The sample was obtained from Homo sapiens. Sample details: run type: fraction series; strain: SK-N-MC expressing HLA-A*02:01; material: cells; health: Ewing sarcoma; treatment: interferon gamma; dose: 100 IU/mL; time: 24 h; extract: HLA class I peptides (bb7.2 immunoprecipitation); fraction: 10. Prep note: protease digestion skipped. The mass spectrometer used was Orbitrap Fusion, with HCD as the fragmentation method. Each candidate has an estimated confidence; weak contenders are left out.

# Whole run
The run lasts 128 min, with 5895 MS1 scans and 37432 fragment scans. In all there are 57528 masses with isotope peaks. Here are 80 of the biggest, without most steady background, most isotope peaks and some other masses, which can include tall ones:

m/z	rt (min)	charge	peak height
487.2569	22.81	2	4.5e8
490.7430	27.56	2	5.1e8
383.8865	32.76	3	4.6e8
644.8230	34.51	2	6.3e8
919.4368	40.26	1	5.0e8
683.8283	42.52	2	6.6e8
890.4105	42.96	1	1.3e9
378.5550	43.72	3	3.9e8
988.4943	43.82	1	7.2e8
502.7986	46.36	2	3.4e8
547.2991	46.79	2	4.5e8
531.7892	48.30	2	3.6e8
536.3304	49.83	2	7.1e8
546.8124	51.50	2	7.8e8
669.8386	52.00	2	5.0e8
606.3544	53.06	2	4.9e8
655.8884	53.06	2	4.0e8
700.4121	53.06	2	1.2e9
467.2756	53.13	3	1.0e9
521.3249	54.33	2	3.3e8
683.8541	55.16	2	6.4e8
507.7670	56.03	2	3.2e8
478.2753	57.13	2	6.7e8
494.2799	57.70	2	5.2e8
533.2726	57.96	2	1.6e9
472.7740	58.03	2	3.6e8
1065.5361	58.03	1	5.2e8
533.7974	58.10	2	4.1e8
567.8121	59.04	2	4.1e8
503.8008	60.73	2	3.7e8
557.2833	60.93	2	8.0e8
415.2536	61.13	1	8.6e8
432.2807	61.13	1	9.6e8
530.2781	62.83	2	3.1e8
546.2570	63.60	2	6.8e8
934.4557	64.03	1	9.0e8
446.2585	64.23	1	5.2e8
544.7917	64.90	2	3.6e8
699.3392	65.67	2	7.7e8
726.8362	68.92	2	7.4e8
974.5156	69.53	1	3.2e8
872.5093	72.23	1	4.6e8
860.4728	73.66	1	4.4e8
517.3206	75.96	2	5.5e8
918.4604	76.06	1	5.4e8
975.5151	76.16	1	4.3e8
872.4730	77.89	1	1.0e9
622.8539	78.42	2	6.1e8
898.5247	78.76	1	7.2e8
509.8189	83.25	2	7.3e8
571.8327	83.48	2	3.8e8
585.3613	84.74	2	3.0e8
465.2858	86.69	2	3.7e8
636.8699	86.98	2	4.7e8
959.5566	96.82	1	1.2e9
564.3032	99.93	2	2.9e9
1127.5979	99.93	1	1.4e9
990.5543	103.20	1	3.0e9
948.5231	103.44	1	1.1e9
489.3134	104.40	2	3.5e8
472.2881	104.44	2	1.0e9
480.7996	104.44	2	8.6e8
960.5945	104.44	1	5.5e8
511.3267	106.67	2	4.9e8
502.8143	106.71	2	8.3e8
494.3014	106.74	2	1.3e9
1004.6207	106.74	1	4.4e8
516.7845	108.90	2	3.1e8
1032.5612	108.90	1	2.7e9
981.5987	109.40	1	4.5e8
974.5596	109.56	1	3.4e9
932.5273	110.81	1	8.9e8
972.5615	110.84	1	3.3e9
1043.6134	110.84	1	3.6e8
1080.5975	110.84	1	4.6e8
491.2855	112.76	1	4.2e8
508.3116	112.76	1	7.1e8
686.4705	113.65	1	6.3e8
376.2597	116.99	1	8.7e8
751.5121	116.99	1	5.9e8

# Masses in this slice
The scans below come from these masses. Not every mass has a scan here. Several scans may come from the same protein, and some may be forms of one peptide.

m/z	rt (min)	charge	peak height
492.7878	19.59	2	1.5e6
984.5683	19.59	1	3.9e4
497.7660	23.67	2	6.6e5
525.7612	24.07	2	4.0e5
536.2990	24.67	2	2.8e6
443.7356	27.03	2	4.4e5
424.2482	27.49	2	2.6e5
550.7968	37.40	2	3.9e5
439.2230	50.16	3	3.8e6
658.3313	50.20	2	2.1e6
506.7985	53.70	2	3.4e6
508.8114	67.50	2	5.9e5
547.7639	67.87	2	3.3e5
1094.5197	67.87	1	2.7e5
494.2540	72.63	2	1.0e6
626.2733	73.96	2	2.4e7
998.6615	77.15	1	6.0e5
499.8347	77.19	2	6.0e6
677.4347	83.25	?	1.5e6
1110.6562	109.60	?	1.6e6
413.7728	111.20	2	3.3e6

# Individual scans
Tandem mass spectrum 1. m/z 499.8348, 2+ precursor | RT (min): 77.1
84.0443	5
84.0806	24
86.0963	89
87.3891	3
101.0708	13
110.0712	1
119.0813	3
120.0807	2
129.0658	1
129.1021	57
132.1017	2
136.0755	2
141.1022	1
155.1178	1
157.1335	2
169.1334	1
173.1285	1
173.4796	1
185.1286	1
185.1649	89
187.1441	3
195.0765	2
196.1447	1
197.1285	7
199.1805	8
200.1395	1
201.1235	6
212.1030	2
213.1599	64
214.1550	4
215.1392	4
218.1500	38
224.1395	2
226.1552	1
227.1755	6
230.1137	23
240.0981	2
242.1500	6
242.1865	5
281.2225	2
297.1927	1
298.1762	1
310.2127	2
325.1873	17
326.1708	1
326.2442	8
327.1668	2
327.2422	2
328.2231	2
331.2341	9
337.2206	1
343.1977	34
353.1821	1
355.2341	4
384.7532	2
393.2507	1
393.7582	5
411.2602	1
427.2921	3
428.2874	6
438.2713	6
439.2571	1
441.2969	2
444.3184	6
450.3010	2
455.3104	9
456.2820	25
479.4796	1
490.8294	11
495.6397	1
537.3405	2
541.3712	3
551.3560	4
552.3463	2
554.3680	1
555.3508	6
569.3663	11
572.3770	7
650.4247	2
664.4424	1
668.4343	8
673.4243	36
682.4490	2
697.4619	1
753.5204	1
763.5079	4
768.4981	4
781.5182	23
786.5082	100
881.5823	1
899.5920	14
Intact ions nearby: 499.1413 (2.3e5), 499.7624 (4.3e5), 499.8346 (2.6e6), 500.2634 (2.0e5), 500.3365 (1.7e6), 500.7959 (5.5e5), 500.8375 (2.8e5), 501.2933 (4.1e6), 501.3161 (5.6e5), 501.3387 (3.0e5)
Interpreted peaks: 218.1500: y2+ +KA, 331.2341: y3+ +I, 444.3184: y4+ +L, 572.3770: y5+ +Q, 673.4243: y6+ +T, 786.5082: y7+ +L, 393.7582: y7++, 899.5920: y8+ +L, 450.3010: y8++, 213.1599: b2+ +VL, 326.2442: b3+ +L, 427.2921: b4+ +T, 555.3508: b5+ +Q, 668.4343: b6+ +L, 781.5182: b7+ +I, 455.3104: b8++ +K, 200.1395: y2-H2O+, 201.1235: y2-NH3+, 768.4981: y7-H2O+, 384.7532: y7-H2O++, 881.5823: y8-H2O+, 441.2969: y8-H2O++, 537.3405: b5-H2O+, 650.4247: b6-H2O+, 763.5079: b7-H2O+, 185.1649: a2+, 753.5204: a7+, 490.8294: precursor-H2O++, 187.1441: LT-CO internal, 197.1285: LT-H2O internal, 199.1805: LL-CO internal, 212.1030: TQ-H2O internal, 214.1550: QL-CO internal, 215.1392: LT internal, 227.1755: LL internal, 230.1137: TQ internal, 242.1500: QL internal, 242.1865: IK internal, 310.2127: LLT-H2O internal, 325.1873: LTQ-H2O internal, 328.2231: LLT internal, 343.1977: LTQ internal, 355.2341: QLI internal, 456.2820: LLTQ internal, 84.0443: immonium Q-NH3, 84.0806: immonium K-NH3, 86.0963: immonium L/I, 101.0708: immonium Q
Leading candidate: VLLTQLIKA
Est. probability: 99%
Protein: Cyclin-dependent kinase 13 (CDK13, Q14004)

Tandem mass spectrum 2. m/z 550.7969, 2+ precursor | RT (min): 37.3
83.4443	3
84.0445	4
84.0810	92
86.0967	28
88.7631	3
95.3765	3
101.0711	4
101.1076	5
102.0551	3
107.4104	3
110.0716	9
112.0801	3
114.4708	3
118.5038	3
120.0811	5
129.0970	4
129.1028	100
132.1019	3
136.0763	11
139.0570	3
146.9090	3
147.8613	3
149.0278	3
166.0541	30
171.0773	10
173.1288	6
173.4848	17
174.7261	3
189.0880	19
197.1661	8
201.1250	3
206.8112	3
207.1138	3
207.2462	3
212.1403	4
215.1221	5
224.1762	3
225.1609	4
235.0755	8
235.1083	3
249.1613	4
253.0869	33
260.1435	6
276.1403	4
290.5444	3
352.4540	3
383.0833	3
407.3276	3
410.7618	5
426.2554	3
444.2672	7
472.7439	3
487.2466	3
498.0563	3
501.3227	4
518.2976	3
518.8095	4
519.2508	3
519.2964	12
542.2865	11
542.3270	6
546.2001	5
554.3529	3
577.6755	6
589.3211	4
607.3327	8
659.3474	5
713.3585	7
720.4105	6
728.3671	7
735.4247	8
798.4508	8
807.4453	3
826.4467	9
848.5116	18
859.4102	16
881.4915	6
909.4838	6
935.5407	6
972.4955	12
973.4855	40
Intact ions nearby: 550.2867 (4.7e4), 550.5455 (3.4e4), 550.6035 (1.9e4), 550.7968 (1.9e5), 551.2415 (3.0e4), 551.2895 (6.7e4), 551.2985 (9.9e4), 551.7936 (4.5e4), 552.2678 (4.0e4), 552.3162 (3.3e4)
Interpreted peaks: 166.0541: y1+ +M(ox), 253.0869: y2+ +S, 728.3671: y6+, 859.4102: y7+ +M, 972.4955: y8+ +L, 501.3227: b4+, 735.4247: b6+ +AY, 848.5116: b7+ +I, 935.5407: b8+ +S, 102.0551: y1-CH4SO+, 189.0880: y2-CH4SO+, 235.0755: y2-H2O+, 224.1762: b2-H2O+, 225.1609: b2-NH3+, 554.3529: b5-H2O+, 101.1076: a1+, 542.2865: precursor-NH3++, 444.2672: LMKA internal, 84.0810: immonium K-NH3, 86.0967: immonium L/I, 136.0763: immonium Y
Leading candidate: KLMKAYISM(ox)
Est. probability: 99%
Protein: Unconventional myosin-X (MYO10, Q9HD67)

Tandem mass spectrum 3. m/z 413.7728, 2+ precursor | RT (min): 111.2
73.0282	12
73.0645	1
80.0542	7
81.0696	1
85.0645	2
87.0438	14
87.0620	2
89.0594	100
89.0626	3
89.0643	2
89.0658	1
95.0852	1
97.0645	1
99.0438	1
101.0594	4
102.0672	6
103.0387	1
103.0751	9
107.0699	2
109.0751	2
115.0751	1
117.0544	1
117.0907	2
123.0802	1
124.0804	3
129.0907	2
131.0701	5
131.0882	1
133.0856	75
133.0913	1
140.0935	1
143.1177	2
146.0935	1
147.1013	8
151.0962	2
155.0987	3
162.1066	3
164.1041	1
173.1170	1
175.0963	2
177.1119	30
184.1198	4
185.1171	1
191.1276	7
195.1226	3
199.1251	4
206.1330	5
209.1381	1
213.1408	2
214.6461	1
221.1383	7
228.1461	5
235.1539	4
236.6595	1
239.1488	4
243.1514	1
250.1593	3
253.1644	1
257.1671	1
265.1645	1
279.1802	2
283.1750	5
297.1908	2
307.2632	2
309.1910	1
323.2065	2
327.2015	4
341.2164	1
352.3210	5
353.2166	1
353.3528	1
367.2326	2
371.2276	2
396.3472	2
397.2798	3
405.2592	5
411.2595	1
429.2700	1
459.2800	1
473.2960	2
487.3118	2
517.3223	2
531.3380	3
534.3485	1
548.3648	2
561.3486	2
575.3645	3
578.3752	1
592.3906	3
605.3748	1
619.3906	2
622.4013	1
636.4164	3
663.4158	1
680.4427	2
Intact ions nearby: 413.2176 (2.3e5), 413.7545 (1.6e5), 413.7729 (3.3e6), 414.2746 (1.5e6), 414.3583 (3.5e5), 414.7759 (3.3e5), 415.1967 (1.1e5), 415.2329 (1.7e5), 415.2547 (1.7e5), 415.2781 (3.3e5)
Interpreted peaks: no ion series assigned
Leading candidate: unknown

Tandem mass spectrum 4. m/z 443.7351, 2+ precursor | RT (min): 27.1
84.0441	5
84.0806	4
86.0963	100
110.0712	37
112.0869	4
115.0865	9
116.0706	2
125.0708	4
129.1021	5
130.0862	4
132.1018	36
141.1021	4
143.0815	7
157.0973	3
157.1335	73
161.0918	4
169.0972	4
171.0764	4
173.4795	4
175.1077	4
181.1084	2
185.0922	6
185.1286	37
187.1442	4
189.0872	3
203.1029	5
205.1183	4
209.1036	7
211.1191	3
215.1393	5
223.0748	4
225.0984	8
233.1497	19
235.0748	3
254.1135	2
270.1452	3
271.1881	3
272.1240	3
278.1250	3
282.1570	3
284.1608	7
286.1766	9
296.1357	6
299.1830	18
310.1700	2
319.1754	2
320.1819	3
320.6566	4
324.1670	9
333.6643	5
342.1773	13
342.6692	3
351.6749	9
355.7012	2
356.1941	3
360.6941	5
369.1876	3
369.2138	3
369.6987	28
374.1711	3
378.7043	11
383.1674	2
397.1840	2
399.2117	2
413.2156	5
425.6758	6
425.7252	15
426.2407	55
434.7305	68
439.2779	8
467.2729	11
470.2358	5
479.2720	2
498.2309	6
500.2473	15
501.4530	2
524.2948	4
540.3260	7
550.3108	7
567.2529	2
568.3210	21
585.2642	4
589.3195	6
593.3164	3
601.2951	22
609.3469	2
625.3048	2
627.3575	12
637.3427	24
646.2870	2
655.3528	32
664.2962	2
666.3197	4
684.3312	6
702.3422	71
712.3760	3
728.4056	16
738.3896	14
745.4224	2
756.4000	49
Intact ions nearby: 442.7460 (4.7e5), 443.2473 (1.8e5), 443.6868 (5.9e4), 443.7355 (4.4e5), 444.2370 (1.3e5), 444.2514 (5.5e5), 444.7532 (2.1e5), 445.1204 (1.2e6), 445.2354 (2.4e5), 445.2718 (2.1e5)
Interpreted peaks: 205.1183: y2+ +SV, 342.1773: y3+ +H, 413.2156: y4+ +A, 500.2473: y5+ +S, 601.2951: y6+ +T, 702.3422: y7+ +T, 351.6749: y7++, 185.1286: b2+ +AL, 286.1766: b3+ +T, 324.1670: y3-H2O+, 684.3312: y7-H2O+, 342.6692: y7-H2O++, 399.2117: y8-H2O++, 369.2138: b4-H2O+, 157.1335: a2+, 434.7305: precursor-H2O++, 161.0918: TS-CO internal, 171.0764: TS-H2O internal, 175.1077: TT-CO internal, 181.1084: AH-CO internal, 185.0922: TT-H2O internal, 187.1442: LT-CO internal, 189.0872: TS internal, 203.1029: TT internal, 209.1036: AH internal, 215.1393: LT internal, 225.0984: HS internal, 278.1250: SAH-H2O internal, 296.1357: SAH internal, 383.1674: SAHS internal, 397.1840: TSAH internal, 86.0963: immonium L/I, 110.0712: immonium H
Leading candidate: ALTTSAHSV
Est. probability: 99%
Protein: Homeodomain-interacting protein kinase 3 (HIPK3, Q9H422)
Apparently also in the isolation window: AARPATSTL, 2+, precursor 444.25. Ions: 132.1018: y1+, 143.0815: b2+, 233.1497: y2+, 299.1830: b3+, 320.1819: y3+, 467.2729: b5+, 568.3210: b6+, 589.3195: y6+, 655.3528: b7+, 745.4224: y7+, 756.4000: b8+

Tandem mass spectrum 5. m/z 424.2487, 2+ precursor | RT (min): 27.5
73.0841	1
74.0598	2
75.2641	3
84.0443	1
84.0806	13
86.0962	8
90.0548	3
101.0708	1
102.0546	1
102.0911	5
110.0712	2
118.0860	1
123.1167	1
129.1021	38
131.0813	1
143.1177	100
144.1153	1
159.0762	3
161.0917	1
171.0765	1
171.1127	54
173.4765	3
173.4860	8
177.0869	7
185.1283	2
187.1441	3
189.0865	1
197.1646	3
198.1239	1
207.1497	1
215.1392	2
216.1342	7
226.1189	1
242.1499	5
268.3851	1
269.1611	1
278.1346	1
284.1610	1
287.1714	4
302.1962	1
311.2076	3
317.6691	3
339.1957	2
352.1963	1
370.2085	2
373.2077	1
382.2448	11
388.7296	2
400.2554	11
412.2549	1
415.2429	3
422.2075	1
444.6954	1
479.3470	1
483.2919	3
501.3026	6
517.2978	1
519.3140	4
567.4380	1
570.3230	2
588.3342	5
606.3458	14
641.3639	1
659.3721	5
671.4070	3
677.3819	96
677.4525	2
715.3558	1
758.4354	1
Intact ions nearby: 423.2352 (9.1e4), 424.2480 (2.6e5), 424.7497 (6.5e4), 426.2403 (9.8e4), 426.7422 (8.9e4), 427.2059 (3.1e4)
Interpreted peaks: 90.0548: y1+ +A, 177.0869: y2+ +S, 278.1346: y3+ +T, 519.3140: y5+ +KL, 606.3458: y6+ +S, 677.3819: y7+ +A, 339.1957: y7++, 388.7296: y8++ +V, 171.1127: b2+ +AV, 242.1499: b3+ +A, 671.4070: b7+, 758.4354: b8+ +S, 159.0762: y2-H2O+, 373.2077: y4-H2O+, 501.3026: y5-H2O+, 588.3342: y6-H2O+, 659.3721: y7-H2O+, 143.1177: a2+, 415.2429: precursor-H2O++, 161.0917: TS-CO internal, 171.0765: TS-H2O internal, 187.1441: LT-CO internal, 189.0865: TS internal, 198.1239: SK-H2O internal, 215.1392: LT internal, 216.1342: SK internal, 269.1611: ASK-H2O internal, 287.1714: ASK internal, 400.2554: ASKL internal, 74.0598: immonium T, 84.0806: immonium K-NH3, 86.0962: immonium L/I
Leading candidate: AVASKLTSA
Est. probability: 99%
Protein: Rab3 GTPase-activating protein non-catalytic subunit (RAB3GAP2, Q9H2M9)

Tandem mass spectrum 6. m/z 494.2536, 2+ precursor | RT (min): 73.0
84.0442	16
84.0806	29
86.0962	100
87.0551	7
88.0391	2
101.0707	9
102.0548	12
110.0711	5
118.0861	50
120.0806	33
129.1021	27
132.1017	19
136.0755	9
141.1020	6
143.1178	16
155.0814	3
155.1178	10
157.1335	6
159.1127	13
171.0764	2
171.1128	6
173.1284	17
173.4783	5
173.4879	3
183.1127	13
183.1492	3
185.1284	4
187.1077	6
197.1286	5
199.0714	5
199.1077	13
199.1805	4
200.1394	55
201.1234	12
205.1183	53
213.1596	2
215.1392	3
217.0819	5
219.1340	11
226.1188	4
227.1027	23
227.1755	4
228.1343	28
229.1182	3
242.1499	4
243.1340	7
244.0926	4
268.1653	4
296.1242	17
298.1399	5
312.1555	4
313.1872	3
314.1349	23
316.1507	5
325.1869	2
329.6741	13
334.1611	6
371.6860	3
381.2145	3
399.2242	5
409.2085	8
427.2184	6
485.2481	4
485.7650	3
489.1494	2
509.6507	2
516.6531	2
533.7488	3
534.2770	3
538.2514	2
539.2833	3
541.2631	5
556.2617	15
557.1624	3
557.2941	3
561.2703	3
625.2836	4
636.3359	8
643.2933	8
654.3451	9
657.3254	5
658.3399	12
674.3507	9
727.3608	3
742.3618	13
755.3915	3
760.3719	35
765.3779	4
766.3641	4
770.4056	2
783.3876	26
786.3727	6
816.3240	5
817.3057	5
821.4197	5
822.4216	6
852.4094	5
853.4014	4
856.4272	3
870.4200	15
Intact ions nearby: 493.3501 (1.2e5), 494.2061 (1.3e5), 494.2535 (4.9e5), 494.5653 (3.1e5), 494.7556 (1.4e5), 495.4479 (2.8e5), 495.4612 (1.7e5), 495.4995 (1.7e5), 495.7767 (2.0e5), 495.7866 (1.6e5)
Interpreted peaks: 118.0861: y1+ +V, 205.1183: y2+ +S, 334.1611: y3+ +E, 534.2770: y5+ +SL, 760.3719: y7+ +PE, 228.1343: b2+ +NL, 325.1869: b3+ +P, 541.2631: b5+ +ES, 654.3451: b6+ +L, 783.3876: b7+ +E, 870.4200: b8+ +S, 187.1077: y2-H2O+, 316.1507: y3-H2O+, 742.3618: y7-H2O+, 636.3359: b6-H2O+, 765.3779: b7-H2O+, 766.3641: b7-NH3+, 852.4094: b8-H2O+, 853.4014: b8-NH3+, 87.0551: a1+, 200.1394: a2+, 755.3915: a7+, 485.2481: precursor-H2O++, 173.1284: SL-CO internal, 183.1127: SL-H2O internal, 199.0714: ES-H2O internal, 199.1077: PE-CO internal, 201.1234: SL internal, 215.1392: LE-CO internal, 217.0819: ES internal, 227.1027: PE internal, 243.1340: LE internal, 296.1242: PES-H2O internal, 314.1349: PES internal, 427.2184: LPES internal, 556.2617: PESLE internal, 643.2933: PESLES internal, 84.0442: immonium E-H2O, 86.0962: immonium L/I, 102.0548: immonium E
Leading candidate: NLPESLESV
Est. probability: 99%
Protein: Centrosome-associated protein ALMS1 (ALMS1, Q8TCU4)

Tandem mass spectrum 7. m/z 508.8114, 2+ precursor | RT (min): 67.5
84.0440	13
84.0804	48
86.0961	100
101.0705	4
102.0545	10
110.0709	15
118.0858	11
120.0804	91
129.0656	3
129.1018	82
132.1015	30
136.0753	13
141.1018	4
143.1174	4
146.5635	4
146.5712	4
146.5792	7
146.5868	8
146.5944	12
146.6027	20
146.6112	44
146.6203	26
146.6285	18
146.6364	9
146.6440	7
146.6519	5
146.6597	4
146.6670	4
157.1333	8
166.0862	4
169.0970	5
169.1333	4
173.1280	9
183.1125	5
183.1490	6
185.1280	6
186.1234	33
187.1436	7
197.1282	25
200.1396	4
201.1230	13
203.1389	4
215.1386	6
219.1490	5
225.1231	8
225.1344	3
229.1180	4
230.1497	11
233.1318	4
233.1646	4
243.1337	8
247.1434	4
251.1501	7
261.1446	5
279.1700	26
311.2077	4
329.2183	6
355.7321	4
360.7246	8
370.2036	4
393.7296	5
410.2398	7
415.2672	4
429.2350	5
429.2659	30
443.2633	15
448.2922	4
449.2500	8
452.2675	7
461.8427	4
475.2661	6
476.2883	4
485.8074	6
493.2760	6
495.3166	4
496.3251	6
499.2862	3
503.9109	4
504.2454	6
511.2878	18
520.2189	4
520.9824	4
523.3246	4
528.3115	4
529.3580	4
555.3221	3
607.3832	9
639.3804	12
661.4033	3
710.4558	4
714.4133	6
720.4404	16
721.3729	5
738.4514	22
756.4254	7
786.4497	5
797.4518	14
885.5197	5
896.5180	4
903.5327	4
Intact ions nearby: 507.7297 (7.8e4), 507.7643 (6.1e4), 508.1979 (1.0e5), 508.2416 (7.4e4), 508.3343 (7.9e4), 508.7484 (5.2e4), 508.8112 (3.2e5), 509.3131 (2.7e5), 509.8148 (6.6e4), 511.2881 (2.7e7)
Interpreted peaks: 132.1015: y1+ +L, 279.1700: y2+ +F, 607.3832: y5+ +TKV, 225.1231: b2+ +(pyro)-QL, 410.2398: b4+ +GK, 511.2878: b5+ +T, 639.3804: b6+ +K, 738.4514: b7+ +V, 885.5197: b8+ +F, 443.2633: b8++, 493.2760: b5-H2O+, 247.1434: b5-H2O++, 720.4404: b7-H2O+, 360.7246: b7-H2O++, 84.0440: a1+, 197.1282: a2+, 710.4558: a7+, 311.2077: TKV-H2O internal, 329.2183: TKV internal, 415.2672: GKTK internal, 476.2883: TKVF internal, 84.0804: immonium K-NH3, 86.0961: immonium L/I, 101.0705: immonium Q, 120.0804: immonium F
Leading candidate: (pyro)-QLGKTKVFL
Est. probability: 70%
Other contenders: (pyro)-QIGKTKVFL [30%]
Protein: Unconventional myosin-X (MYO10, Q9HD67) (or a close relative)

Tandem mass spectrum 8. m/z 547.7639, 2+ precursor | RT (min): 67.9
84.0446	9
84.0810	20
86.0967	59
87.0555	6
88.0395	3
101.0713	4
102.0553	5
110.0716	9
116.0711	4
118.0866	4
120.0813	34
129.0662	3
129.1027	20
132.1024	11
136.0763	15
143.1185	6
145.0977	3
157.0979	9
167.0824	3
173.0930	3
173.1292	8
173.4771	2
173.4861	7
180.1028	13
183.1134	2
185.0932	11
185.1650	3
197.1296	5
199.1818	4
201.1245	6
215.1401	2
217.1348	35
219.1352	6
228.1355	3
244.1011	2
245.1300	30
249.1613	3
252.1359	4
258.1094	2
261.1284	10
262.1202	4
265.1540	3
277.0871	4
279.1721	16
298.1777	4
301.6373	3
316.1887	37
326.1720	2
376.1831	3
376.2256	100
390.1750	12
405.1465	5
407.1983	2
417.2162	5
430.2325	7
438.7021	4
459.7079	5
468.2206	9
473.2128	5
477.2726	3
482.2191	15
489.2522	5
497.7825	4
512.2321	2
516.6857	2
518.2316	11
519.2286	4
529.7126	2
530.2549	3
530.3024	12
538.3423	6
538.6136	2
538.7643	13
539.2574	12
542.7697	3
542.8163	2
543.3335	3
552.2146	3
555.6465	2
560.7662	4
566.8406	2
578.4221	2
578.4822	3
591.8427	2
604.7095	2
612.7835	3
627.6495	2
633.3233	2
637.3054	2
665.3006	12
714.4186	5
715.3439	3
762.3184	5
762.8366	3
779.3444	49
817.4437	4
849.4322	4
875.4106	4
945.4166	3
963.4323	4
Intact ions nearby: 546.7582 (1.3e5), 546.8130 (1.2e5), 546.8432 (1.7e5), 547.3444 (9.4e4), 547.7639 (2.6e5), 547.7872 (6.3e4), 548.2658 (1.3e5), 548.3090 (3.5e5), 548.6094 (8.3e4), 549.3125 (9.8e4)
Interpreted peaks: 132.1024: y1+ +L, 219.1352: y2+ +S, 316.1887: y3+ +P, 430.2325: y4+ +N, 261.1284: b2+ +IM(ox), 390.1750: b3+ +E, 518.2316: b4+ +Q, 665.3006: b5+ +F, 779.3444: b6+ +N, 963.4323: b8+ +PS, 201.1245: y2-H2O+, 298.1777: y3-H2O+, 197.1296: b2-CH4SO+, 326.1720: b3-CH4SO+, 715.3439: b6-CH4SO+, 762.3184: b6-NH3+, 945.4166: b8-H2O+, 637.3054: a5+, 538.7643: precursor-H2O++, 539.2574: precursor-NH3++, 405.1465: M(ox)EQ internal, 552.2146: M(ox)EQF internal, 84.0446: immonium E-H2O, 86.0967: immonium L/I, 87.0555: immonium N, 101.0713: immonium Q, 102.0553: immonium E, 120.0813: immonium F
Leading candidate: IM(ox)EQFNPSL
Est. probability: 99%
Protein: BAR/IMD domain-containing adapter protein 2 (BAIAP2, Q9UQB8)

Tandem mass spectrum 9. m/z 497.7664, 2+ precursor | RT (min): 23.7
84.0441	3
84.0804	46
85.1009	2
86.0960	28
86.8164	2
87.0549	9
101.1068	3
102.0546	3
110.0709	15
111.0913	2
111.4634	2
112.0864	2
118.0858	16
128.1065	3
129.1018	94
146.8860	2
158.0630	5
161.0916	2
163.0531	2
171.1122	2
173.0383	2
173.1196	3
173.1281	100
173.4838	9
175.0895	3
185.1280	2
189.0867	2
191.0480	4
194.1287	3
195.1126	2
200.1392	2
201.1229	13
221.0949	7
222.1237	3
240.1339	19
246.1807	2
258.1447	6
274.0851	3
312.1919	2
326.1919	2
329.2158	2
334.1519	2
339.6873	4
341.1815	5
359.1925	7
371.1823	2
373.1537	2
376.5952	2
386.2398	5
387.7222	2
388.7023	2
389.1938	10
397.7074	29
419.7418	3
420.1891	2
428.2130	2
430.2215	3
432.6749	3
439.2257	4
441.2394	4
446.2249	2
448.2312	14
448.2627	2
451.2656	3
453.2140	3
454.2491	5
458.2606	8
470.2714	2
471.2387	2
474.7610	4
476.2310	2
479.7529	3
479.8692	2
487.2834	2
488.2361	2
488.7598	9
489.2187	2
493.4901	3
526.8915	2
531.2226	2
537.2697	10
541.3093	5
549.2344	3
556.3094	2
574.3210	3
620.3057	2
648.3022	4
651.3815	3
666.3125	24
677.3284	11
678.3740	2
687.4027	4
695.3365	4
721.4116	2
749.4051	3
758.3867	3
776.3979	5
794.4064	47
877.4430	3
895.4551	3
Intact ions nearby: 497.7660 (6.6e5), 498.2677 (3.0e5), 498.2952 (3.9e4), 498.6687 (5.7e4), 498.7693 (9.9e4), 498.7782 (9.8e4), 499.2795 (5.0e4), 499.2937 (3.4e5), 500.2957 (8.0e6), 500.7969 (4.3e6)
Interpreted peaks: 118.0858: y1+ +V, 221.0949: y2+ +C, 537.2697: y5+ +KTS, 666.3125: y6+ +E, 794.4064: y7+ +K, 397.7074: y7++, 454.2491: y8++ +L, 201.1229: b2+ +SL, 329.2158: b3+ +K, 458.2606: b4+ +E, 687.4027: b6+ +KT, 387.7222: b7++ +S, 877.4430: b8+ +C, 439.2257: b8++, 648.3022: y6-H2O+, 776.3979: y7-H2O+, 388.7023: y7-H2O++, 389.1938: y7-NH3++, 312.1919: b3-NH3+, 430.2215: b8-H2O++, 173.1281: a2+, 488.7598: precursor-H2O++, 161.0916: TS-CO internal, 163.0531: SC-CO internal, 173.0383: SC-H2O internal, 189.0867: TS internal, 191.0480: SC internal, 240.1339: KE-H2O internal, 258.1447: KE internal, 341.1815: EKT-H2O internal, 359.1925: EKT internal, 386.2398: KEK internal, 420.1891: KTSC internal, 446.2249: EKTS internal, 487.2834: KEKT internal, 84.0441: immonium E-H2O, 84.0804: immonium K-NH3, 86.0960: immonium L/I, 101.1068: immonium K, 102.0546: immonium E
Leading candidate: SLKEKTSCV
Est. probability: 99%
Protein: Unconventional myosin-X (MYO10, Q9HD67)

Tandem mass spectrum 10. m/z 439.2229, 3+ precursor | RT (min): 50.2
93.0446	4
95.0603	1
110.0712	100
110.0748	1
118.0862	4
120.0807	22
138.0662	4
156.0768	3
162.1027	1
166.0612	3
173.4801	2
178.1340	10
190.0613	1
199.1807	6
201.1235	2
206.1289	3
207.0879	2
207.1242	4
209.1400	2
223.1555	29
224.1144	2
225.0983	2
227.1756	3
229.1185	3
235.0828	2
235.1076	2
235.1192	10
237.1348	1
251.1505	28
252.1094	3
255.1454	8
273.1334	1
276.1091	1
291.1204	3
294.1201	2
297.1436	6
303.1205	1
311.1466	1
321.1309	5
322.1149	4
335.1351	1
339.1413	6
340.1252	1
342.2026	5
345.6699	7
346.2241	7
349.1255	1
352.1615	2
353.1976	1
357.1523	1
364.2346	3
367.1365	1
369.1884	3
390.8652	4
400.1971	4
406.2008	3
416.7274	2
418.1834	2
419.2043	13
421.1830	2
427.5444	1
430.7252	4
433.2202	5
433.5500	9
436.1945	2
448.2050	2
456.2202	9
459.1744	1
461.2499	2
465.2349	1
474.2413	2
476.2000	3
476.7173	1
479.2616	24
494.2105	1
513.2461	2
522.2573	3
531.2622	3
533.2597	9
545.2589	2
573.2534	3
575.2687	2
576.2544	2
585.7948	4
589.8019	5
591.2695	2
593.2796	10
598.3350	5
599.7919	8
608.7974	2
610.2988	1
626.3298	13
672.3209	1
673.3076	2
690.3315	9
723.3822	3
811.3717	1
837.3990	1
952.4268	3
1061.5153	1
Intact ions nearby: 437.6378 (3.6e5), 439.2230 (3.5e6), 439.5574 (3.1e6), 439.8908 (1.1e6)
Interpreted peaks: 118.0862: y1+ +V, 255.1454: y2+ +H, 369.1884: y3+ +N, 456.2202: y4+ +S, 593.2796: y5+ +H, 297.1436: y5++, 690.3315: y6+ +P, 345.6699: y6++, 837.3990: y7+ +F, 419.2043: y7++, 952.4268: y8+ +D, 476.7173: y8++, 533.2597: y9++ +L, 589.8019: y10++ +L, 251.1505: b2+ +HL, 364.2346: b3+ +L, 479.2616: b4+ +D, 626.3298: b5+ +F, 723.3822: b6+ +P, 430.7252: b7++ +H, 474.2413: b8++ +S, 1061.5153: b9+ +N, 531.2622: b9++, 599.7919: b10++ +H, 237.1348: y2-H2O+, 352.1615: y3-NH3+, 575.2687: y5-H2O+, 576.2544: y5-NH3+, 672.3209: y6-H2O+, 673.3076: y6-NH3+, 346.2241: b3-H2O+, 461.2499: b4-H2O+, 465.2349: b8-H2O++, 522.2573: b9-H2O++, 223.1555: a2+, 598.3350: a5+, 433.2202: precursor-H2O+++, 433.5500: precursor-NH3+++, 199.1807: LL-CO internal, 201.1235: LD-CO internal, 207.0879: HS-H2O internal, 207.1242: PH-CO internal, 224.1144: NH-CO internal, 225.0983: HS internal, 227.1756: LL internal, 229.1185: LD internal, 235.1192: PH internal, 252.1094: NH internal, 321.1309: HSN-H2O internal, 339.1413: HSN internal, 342.2026: LLD internal, 436.1945: PHSN internal, 476.2000: HSNH internal, 573.2534: PHSNH internal, 110.0712: immonium H, 120.0807: immonium F
Leading candidate: HLLDFPHSNHV
Est. probability: 99%
Protein: Homeodomain-interacting protein kinase 3 (HIPK3, Q9H422) (or a close relative)

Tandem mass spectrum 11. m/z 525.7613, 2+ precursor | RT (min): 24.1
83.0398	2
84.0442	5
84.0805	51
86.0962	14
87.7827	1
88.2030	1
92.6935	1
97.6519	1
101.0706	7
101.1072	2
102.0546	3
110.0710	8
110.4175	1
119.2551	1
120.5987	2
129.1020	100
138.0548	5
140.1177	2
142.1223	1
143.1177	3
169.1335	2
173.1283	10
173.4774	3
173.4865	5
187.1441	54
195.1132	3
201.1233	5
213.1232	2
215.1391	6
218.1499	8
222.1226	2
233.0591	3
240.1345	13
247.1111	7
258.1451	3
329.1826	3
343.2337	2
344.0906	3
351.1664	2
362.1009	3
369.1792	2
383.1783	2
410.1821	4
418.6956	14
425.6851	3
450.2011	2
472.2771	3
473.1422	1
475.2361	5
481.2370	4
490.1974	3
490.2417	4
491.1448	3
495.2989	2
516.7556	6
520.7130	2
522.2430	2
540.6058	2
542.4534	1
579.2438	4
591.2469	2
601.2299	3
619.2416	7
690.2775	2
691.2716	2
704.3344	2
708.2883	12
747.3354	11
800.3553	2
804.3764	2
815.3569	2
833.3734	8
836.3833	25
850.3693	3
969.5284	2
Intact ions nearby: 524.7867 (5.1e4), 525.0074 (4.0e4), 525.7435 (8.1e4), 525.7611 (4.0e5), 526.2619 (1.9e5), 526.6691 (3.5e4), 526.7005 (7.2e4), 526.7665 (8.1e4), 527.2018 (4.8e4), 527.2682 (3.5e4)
Interpreted peaks: 218.1499: y2+ +KA, 450.2011: y4+ +CE, 579.2438: y5+ +E, 708.2883: y6+ +E, 836.3833: y7+ +K, 418.6956: y7++, 475.2361: y8++ +L, 215.1391: b2+ +TL, 343.2337: b3+ +K, 472.2771: b4+ +E, 704.3344: b6+ +EC, 833.3734: b7+ +E, 481.2370: b8++ +K, 201.1233: y2-NH3+, 329.1826: y3-H2O+, 690.2775: y6-H2O+, 410.1821: y7-NH3++, 815.3569: b7-H2O+, 187.1441: a2+, 516.7556: precursor-H2O++, 344.0906: EEC-H2O internal, 362.1009: EEC internal, 490.1974: KEEC internal, 491.1448: EECE internal, 84.0442: immonium E-H2O, 84.0805: immonium K-NH3, 86.0962: immonium L/I, 101.1072: immonium K, 102.0546: immonium E
Leading candidate: TLKEECEKA
Est. probability: 99%
Protein: Nuclear mitotic apparatus protein 1 (NUMA1, Q14980)

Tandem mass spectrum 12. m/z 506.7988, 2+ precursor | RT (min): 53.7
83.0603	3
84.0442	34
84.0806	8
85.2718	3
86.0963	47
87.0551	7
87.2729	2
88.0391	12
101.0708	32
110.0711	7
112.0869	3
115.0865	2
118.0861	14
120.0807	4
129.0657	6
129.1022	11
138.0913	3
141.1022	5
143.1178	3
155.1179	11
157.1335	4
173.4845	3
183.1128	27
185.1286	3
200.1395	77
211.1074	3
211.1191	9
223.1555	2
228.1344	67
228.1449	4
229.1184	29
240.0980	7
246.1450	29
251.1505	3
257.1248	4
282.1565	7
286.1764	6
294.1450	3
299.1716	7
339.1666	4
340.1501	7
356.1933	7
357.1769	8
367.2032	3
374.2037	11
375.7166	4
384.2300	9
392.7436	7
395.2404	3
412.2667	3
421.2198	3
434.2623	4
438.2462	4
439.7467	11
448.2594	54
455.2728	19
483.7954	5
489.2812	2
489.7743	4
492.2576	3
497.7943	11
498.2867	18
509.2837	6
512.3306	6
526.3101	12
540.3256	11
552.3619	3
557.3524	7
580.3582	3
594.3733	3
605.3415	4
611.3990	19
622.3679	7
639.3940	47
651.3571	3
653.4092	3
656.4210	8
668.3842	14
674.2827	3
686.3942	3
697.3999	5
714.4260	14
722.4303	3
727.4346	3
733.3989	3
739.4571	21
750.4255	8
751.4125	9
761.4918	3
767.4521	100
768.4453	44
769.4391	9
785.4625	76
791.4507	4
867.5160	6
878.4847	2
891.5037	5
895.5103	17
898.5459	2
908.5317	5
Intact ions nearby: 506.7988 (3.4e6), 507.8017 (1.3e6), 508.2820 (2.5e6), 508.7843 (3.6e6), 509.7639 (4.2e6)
Interpreted peaks: 118.0861: y1+ +V, 246.1450: y2+ +Q, 374.2037: y3+ +Q, 714.4260: y6+ +RAL, 785.4625: y7+ +A, 898.5459: y8+ +L, 228.1344: b2+ +NL, 299.1716: b3+ +A, 455.2728: b4+ +R, 526.3101: b5+ +A, 639.3940: b6+ +L, 767.4521: b7+ +Q, 384.2300: b7++, 895.5103: b8+ +Q, 448.2594: b8++, 229.1184: y2-NH3+, 356.1933: y3-H2O+, 357.1769: y3-NH3+, 697.3999: y6-NH3+, 211.1074: b2-NH3+, 438.2462: b4-NH3+, 509.2837: b5-NH3+, 622.3679: b6-NH3+, 750.4255: b7-NH3+, 375.7166: b7-NH3++, 878.4847: b8-NH3+, 439.7467: b8-NH3++, 87.0551: a1+, 200.1395: a2+, 611.3990: a6+, 739.4571: a7+, 867.5160: a8+, 497.7943: precursor-H2O++, 498.2867: precursor-NH3++, 157.1335: LA-CO internal, 185.1286: LA internal, 228.1449: AR internal, 257.1248: QQ internal, 412.2667: LARA internal, 84.0442: immonium Q-NH3, 86.0963: immonium L/I, 101.0708: immonium Q, 112.0869: immonium R-NH3
Leading candidate: NLARALQQV
Est. probability: 99%
Protein: Nuclear mitotic apparatus protein 1 (NUMA1, Q14980)

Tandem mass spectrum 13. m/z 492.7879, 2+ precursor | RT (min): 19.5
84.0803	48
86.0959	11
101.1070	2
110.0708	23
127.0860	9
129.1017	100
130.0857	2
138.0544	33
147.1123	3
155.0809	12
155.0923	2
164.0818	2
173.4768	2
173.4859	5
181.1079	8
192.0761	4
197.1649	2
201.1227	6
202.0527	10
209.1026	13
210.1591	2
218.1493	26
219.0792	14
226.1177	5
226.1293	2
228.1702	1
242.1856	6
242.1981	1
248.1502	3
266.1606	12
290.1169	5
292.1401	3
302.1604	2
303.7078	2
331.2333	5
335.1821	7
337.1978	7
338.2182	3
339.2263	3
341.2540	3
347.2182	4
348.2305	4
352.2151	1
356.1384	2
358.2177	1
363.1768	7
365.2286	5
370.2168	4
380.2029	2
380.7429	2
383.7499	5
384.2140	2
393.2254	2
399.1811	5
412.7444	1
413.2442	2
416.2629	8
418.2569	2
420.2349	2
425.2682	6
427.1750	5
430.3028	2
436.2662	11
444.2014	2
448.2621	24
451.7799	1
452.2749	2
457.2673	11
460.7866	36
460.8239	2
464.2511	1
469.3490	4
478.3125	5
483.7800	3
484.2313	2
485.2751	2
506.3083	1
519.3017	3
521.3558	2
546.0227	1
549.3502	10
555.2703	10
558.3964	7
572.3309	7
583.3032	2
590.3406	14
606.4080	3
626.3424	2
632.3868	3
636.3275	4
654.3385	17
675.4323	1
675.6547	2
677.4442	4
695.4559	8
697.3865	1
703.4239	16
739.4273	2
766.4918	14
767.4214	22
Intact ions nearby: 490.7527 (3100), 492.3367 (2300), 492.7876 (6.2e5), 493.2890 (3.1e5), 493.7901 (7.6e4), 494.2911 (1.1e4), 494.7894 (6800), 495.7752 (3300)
Interpreted peaks: 218.1493: y2+ +KA, 331.2333: y3+ +I, 430.3028: y4+ +V, 558.3964: y5+ +K, 695.4559: y6+ +H, 348.2305: y6++, 766.4918: y7+ +A, 383.7499: y7++, 457.2673: y8++ +M(ox), 219.0792: b2+ +AM(ox), 290.1169: b3+ +A, 427.1750: b4+ +H, 555.2703: b5+ +K, 654.3385: b6+ +V, 767.4214: b7+ +I, 384.2140: b7++, 448.2621: b8++ +K, 201.1227: y2-NH3+, 425.2682: y8-CH4SO++, 155.0809: b2-CH4SO+, 226.1177: b3-CH4SO+, 363.1768: b4-CH4SO+, 590.3406: b6-CH4SO+, 636.3275: b6-H2O+, 703.4239: b7-CH4SO+, 399.1811: a4+, 626.3424: a6+, 739.4273: a7+, 460.7866: precursor-CH4SO++, 483.7800: precursor-H2O++, 337.1978: AHK internal, 341.2540: KVI internal, 356.1384: M(ox)AH internal, 365.2286: HKV internal, 436.2662: AHKV internal, 469.3490: KVIK internal, 478.3125: HKVI internal, 484.2313: M(ox)AHK internal, 84.0803: immonium K-NH3, 86.0959: immonium L/I, 101.1070: immonium K, 110.0708: immonium H
Leading candidate: AM(ox)AHKVIKA
Est. probability: 99%
Protein: Exonuclease 1 (EXO1, Q9UQ84)

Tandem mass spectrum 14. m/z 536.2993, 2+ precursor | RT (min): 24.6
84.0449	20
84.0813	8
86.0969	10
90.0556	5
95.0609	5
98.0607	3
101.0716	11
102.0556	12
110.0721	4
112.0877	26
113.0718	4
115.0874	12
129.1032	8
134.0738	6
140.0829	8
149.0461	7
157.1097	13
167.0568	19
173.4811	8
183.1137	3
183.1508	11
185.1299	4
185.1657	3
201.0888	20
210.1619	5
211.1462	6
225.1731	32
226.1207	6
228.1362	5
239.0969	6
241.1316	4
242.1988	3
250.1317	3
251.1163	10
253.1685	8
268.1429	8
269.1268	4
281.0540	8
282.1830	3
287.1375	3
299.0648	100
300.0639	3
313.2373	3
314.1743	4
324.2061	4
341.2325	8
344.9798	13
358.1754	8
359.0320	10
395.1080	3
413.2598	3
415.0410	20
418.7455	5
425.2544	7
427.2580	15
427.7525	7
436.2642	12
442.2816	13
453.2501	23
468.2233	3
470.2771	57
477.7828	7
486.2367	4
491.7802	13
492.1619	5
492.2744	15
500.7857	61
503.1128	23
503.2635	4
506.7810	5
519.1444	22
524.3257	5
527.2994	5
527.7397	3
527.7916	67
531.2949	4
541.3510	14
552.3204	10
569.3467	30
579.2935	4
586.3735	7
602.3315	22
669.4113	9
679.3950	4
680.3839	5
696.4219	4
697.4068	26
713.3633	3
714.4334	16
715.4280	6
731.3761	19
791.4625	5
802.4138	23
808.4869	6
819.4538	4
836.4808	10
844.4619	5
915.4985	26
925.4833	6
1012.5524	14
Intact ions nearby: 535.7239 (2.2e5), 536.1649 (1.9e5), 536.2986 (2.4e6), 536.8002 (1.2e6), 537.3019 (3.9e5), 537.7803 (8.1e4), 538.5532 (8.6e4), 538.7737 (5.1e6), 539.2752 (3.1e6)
Interpreted peaks: 90.0556: y1+ +A, 503.2635: y4+ +QRE, 602.3315: y5+ +V, 731.3761: y6+ +E, 802.4138: y7+ +A, 915.4985: y8+ +L, 341.2325: b3+ +RLA, 470.2771: b4+ +E, 569.3467: b5+ +V, 697.4068: b6+ +Q, 427.2580: b7++ +R, 491.7802: b8++ +E, 201.0888: y2-H2O+, 358.1754: y3-NH3+, 486.2367: y4-NH3+, 713.3633: y6-H2O+, 253.1685: b2-NH3+, 324.2061: b3-NH3+, 453.2501: b4-NH3+, 552.3204: b5-NH3+, 679.3950: b6-H2O+, 680.3839: b6-NH3+, 836.4808: b7-NH3+, 418.7455: b7-NH3++, 242.1988: a2+, 313.2373: a3+, 442.2816: a4+, 541.3510: a5+, 669.4113: a6+, 527.2994: precursor-H2O++, 527.7916: precursor-NH3++, 314.1743: LAE internal, 84.0449: immonium E-H2O, 86.0969: immonium L/I, 101.0716: immonium Q, 102.0556: immonium E, 112.0877: immonium R-NH3
Leading candidate: RLAEVQREA
Est. probability: 99%
Protein: Nuclear mitotic apparatus protein 1 (NUMA1, Q14980)

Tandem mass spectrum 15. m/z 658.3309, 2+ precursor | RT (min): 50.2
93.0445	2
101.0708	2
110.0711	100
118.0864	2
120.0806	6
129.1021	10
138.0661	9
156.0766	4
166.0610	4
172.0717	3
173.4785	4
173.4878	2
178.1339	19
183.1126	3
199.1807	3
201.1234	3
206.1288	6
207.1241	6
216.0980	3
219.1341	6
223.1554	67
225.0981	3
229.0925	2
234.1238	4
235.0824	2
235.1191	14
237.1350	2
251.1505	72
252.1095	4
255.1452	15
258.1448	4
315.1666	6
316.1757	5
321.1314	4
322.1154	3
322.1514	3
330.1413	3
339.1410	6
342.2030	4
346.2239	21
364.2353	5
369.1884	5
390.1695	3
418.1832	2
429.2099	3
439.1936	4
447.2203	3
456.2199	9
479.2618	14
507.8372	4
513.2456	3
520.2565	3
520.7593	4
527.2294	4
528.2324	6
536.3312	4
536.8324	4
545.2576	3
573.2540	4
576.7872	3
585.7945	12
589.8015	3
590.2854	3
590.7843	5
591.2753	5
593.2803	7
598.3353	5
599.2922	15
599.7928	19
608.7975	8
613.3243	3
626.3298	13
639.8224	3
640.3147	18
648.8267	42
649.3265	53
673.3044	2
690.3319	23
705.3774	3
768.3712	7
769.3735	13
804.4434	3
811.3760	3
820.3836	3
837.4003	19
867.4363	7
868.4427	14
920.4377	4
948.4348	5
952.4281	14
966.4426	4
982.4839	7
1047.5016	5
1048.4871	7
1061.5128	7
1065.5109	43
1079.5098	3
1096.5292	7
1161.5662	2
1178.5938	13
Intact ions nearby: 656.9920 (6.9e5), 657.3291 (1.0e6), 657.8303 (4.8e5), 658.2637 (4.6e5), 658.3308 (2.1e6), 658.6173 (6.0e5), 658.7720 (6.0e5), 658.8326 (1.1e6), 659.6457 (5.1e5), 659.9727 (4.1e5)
The same neutral mass as scan 10, at another charge and at about the same time. Recurring here: that scan's y2+, y3+, y4+, y5+, y6+, y7+, y8+ and y10++.
Interpreted peaks: 118.0864: y1+ +V, 255.1452: y2+ +H, 369.1884: y3+ +N, 456.2199: y4+ +S, 593.2803: y5+ +H, 690.3319: y6+ +P, 837.4003: y7+ +F, 952.4281: y8+ +D, 1065.5109: y9+ +L, 1178.5938: y10+ +L, 589.8015: y10++, 251.1505: b2+ +HL, 364.2353: b3+ +L, 479.2618: b4+ +D, 626.3298: b5+ +F, 1061.5128: b9+, 599.7928: b10++ +H, 237.1350: y2-H2O+, 439.1936: y4-NH3+, 673.3044: y6-NH3+, 1047.5016: y9-H2O+, 1048.4871: y9-NH3+, 1161.5662: y10-NH3+, 346.2239: b3-H2O+, 705.3774: b6-H2O+, 590.7843: b10-H2O++, 591.2753: b10-NH3++, 223.1554: a2+, 598.3353: a5+, 649.3265: precursor-H2O++, 207.1241: PH-CO internal, 225.0981: HS internal, 235.1191: PH internal, 252.1095: NH internal, 321.1314: HSN-H2O internal, 322.1514: PHS internal, 339.1410: HSN internal, 342.2030: LLD internal, 573.2540: PHSNH internal, 110.0711: immonium H, 120.0806: immonium F
Leading candidate: HLLDFPHSNHV
Est. probability: 99%
Protein: Homeodomain-interacting protein kinase 3 (HIPK3, Q9H422) (or a close relative)
Apparently also in the isolation window: HLM(ox)EIQVNGGTV, 2+, precursor 657.33. Ions: 219.1341: y2+, 447.2203: y5+, 527.2294: b4+, 640.3147: b5+, 768.3712: b6+, 867.4363: b7+

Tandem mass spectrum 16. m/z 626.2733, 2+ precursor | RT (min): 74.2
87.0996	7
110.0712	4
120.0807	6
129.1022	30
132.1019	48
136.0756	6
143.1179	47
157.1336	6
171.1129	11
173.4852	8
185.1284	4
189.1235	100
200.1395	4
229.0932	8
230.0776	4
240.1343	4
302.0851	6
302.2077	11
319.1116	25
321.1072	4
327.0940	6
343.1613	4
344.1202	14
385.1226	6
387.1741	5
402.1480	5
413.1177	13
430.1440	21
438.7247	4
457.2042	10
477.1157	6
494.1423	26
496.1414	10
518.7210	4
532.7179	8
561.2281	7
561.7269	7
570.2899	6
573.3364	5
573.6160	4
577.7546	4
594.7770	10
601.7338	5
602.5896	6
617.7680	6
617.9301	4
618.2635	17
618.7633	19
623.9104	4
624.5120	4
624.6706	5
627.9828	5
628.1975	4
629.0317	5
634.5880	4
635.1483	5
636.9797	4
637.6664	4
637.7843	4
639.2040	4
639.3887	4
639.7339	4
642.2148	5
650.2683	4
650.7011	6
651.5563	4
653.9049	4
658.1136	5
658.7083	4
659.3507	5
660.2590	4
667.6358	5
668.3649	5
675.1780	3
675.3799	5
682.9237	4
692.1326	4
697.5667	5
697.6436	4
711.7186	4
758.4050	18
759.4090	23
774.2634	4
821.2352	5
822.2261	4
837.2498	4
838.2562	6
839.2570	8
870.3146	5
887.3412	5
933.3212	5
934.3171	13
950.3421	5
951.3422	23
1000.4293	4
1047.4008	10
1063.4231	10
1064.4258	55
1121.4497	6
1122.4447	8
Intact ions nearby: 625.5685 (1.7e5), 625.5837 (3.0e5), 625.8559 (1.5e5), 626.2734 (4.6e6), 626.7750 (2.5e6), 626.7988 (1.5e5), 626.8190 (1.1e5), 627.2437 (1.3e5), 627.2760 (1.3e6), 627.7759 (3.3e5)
Interpreted peaks: no ion series assigned
Leading candidate: unassigned

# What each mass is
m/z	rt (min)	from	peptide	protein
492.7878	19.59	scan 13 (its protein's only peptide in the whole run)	AM(ox)AHKVIKA	EXO1 (rests on one peptide)
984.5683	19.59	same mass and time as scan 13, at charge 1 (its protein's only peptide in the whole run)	AM(ox)AHKVIKA	EXO1 (rests on one peptide)
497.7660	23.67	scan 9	SLKEKTSCV	MYO10
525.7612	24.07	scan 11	TLKEECEKA	NUMA1
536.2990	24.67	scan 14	RLAEVQREA	NUMA1
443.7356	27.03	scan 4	ALTTSAHSV	HIPK3
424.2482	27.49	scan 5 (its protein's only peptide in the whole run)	AVASKLTSA	RAB3GAP2 (rests on one peptide)
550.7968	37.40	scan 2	KLMKAYISM(ox)	MYO10
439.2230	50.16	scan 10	HLLDFPHSNHV	HIPK3 (or a close relative)
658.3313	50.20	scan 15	HLLDFPHSNHV	HIPK3 (or a close relative)
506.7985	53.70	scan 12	NLARALQQV	NUMA1
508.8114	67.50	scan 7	(pyro)-QLGKTKVFL (I or L uncertain)	MYO10 (or a close relative)
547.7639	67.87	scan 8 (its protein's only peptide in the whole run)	IM(ox)EQFNPSL	BAIAP2 (rests on one peptide)
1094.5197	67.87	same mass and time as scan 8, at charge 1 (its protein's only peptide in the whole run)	IM(ox)EQFNPSL	BAIAP2 (rests on one peptide)
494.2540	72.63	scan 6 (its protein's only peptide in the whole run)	NLPESLESV	ALMS1 (rests on one peptide)
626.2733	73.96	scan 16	not assigned	-
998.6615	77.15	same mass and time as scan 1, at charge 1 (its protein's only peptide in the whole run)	VLLTQLIKA	CDK13 (rests on one peptide)
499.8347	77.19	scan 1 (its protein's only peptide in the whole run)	VLLTQLIKA	CDK13 (rests on one peptide)
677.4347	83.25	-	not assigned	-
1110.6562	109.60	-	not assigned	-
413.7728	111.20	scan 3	not assigned	-

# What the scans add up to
- Scans 2, 7 and 9: 3 peptides of Unconventional myosin-X (MYO10, Q9HD67). These scans cover residues 185-193, 718-726 and 2031-2039 of its 2058 residues. 1 of the peptides could also come from a close relative.
- Scans 4, 10 and 15: 2 peptides of Homeodomain-interacting protein kinase 3 (HIPK3, Q9H422). These scans cover residues 529-539 and 592-600 of its 1215 residues. 1 of the peptides could also come from a close relative.
- Scans 11, 12 and 14: 3 peptides of Nuclear mitotic apparatus protein 1 (NUMA1, Q14980). These scans cover residues 837-845, 880-888 and 1490-1498 of its 2115 residues.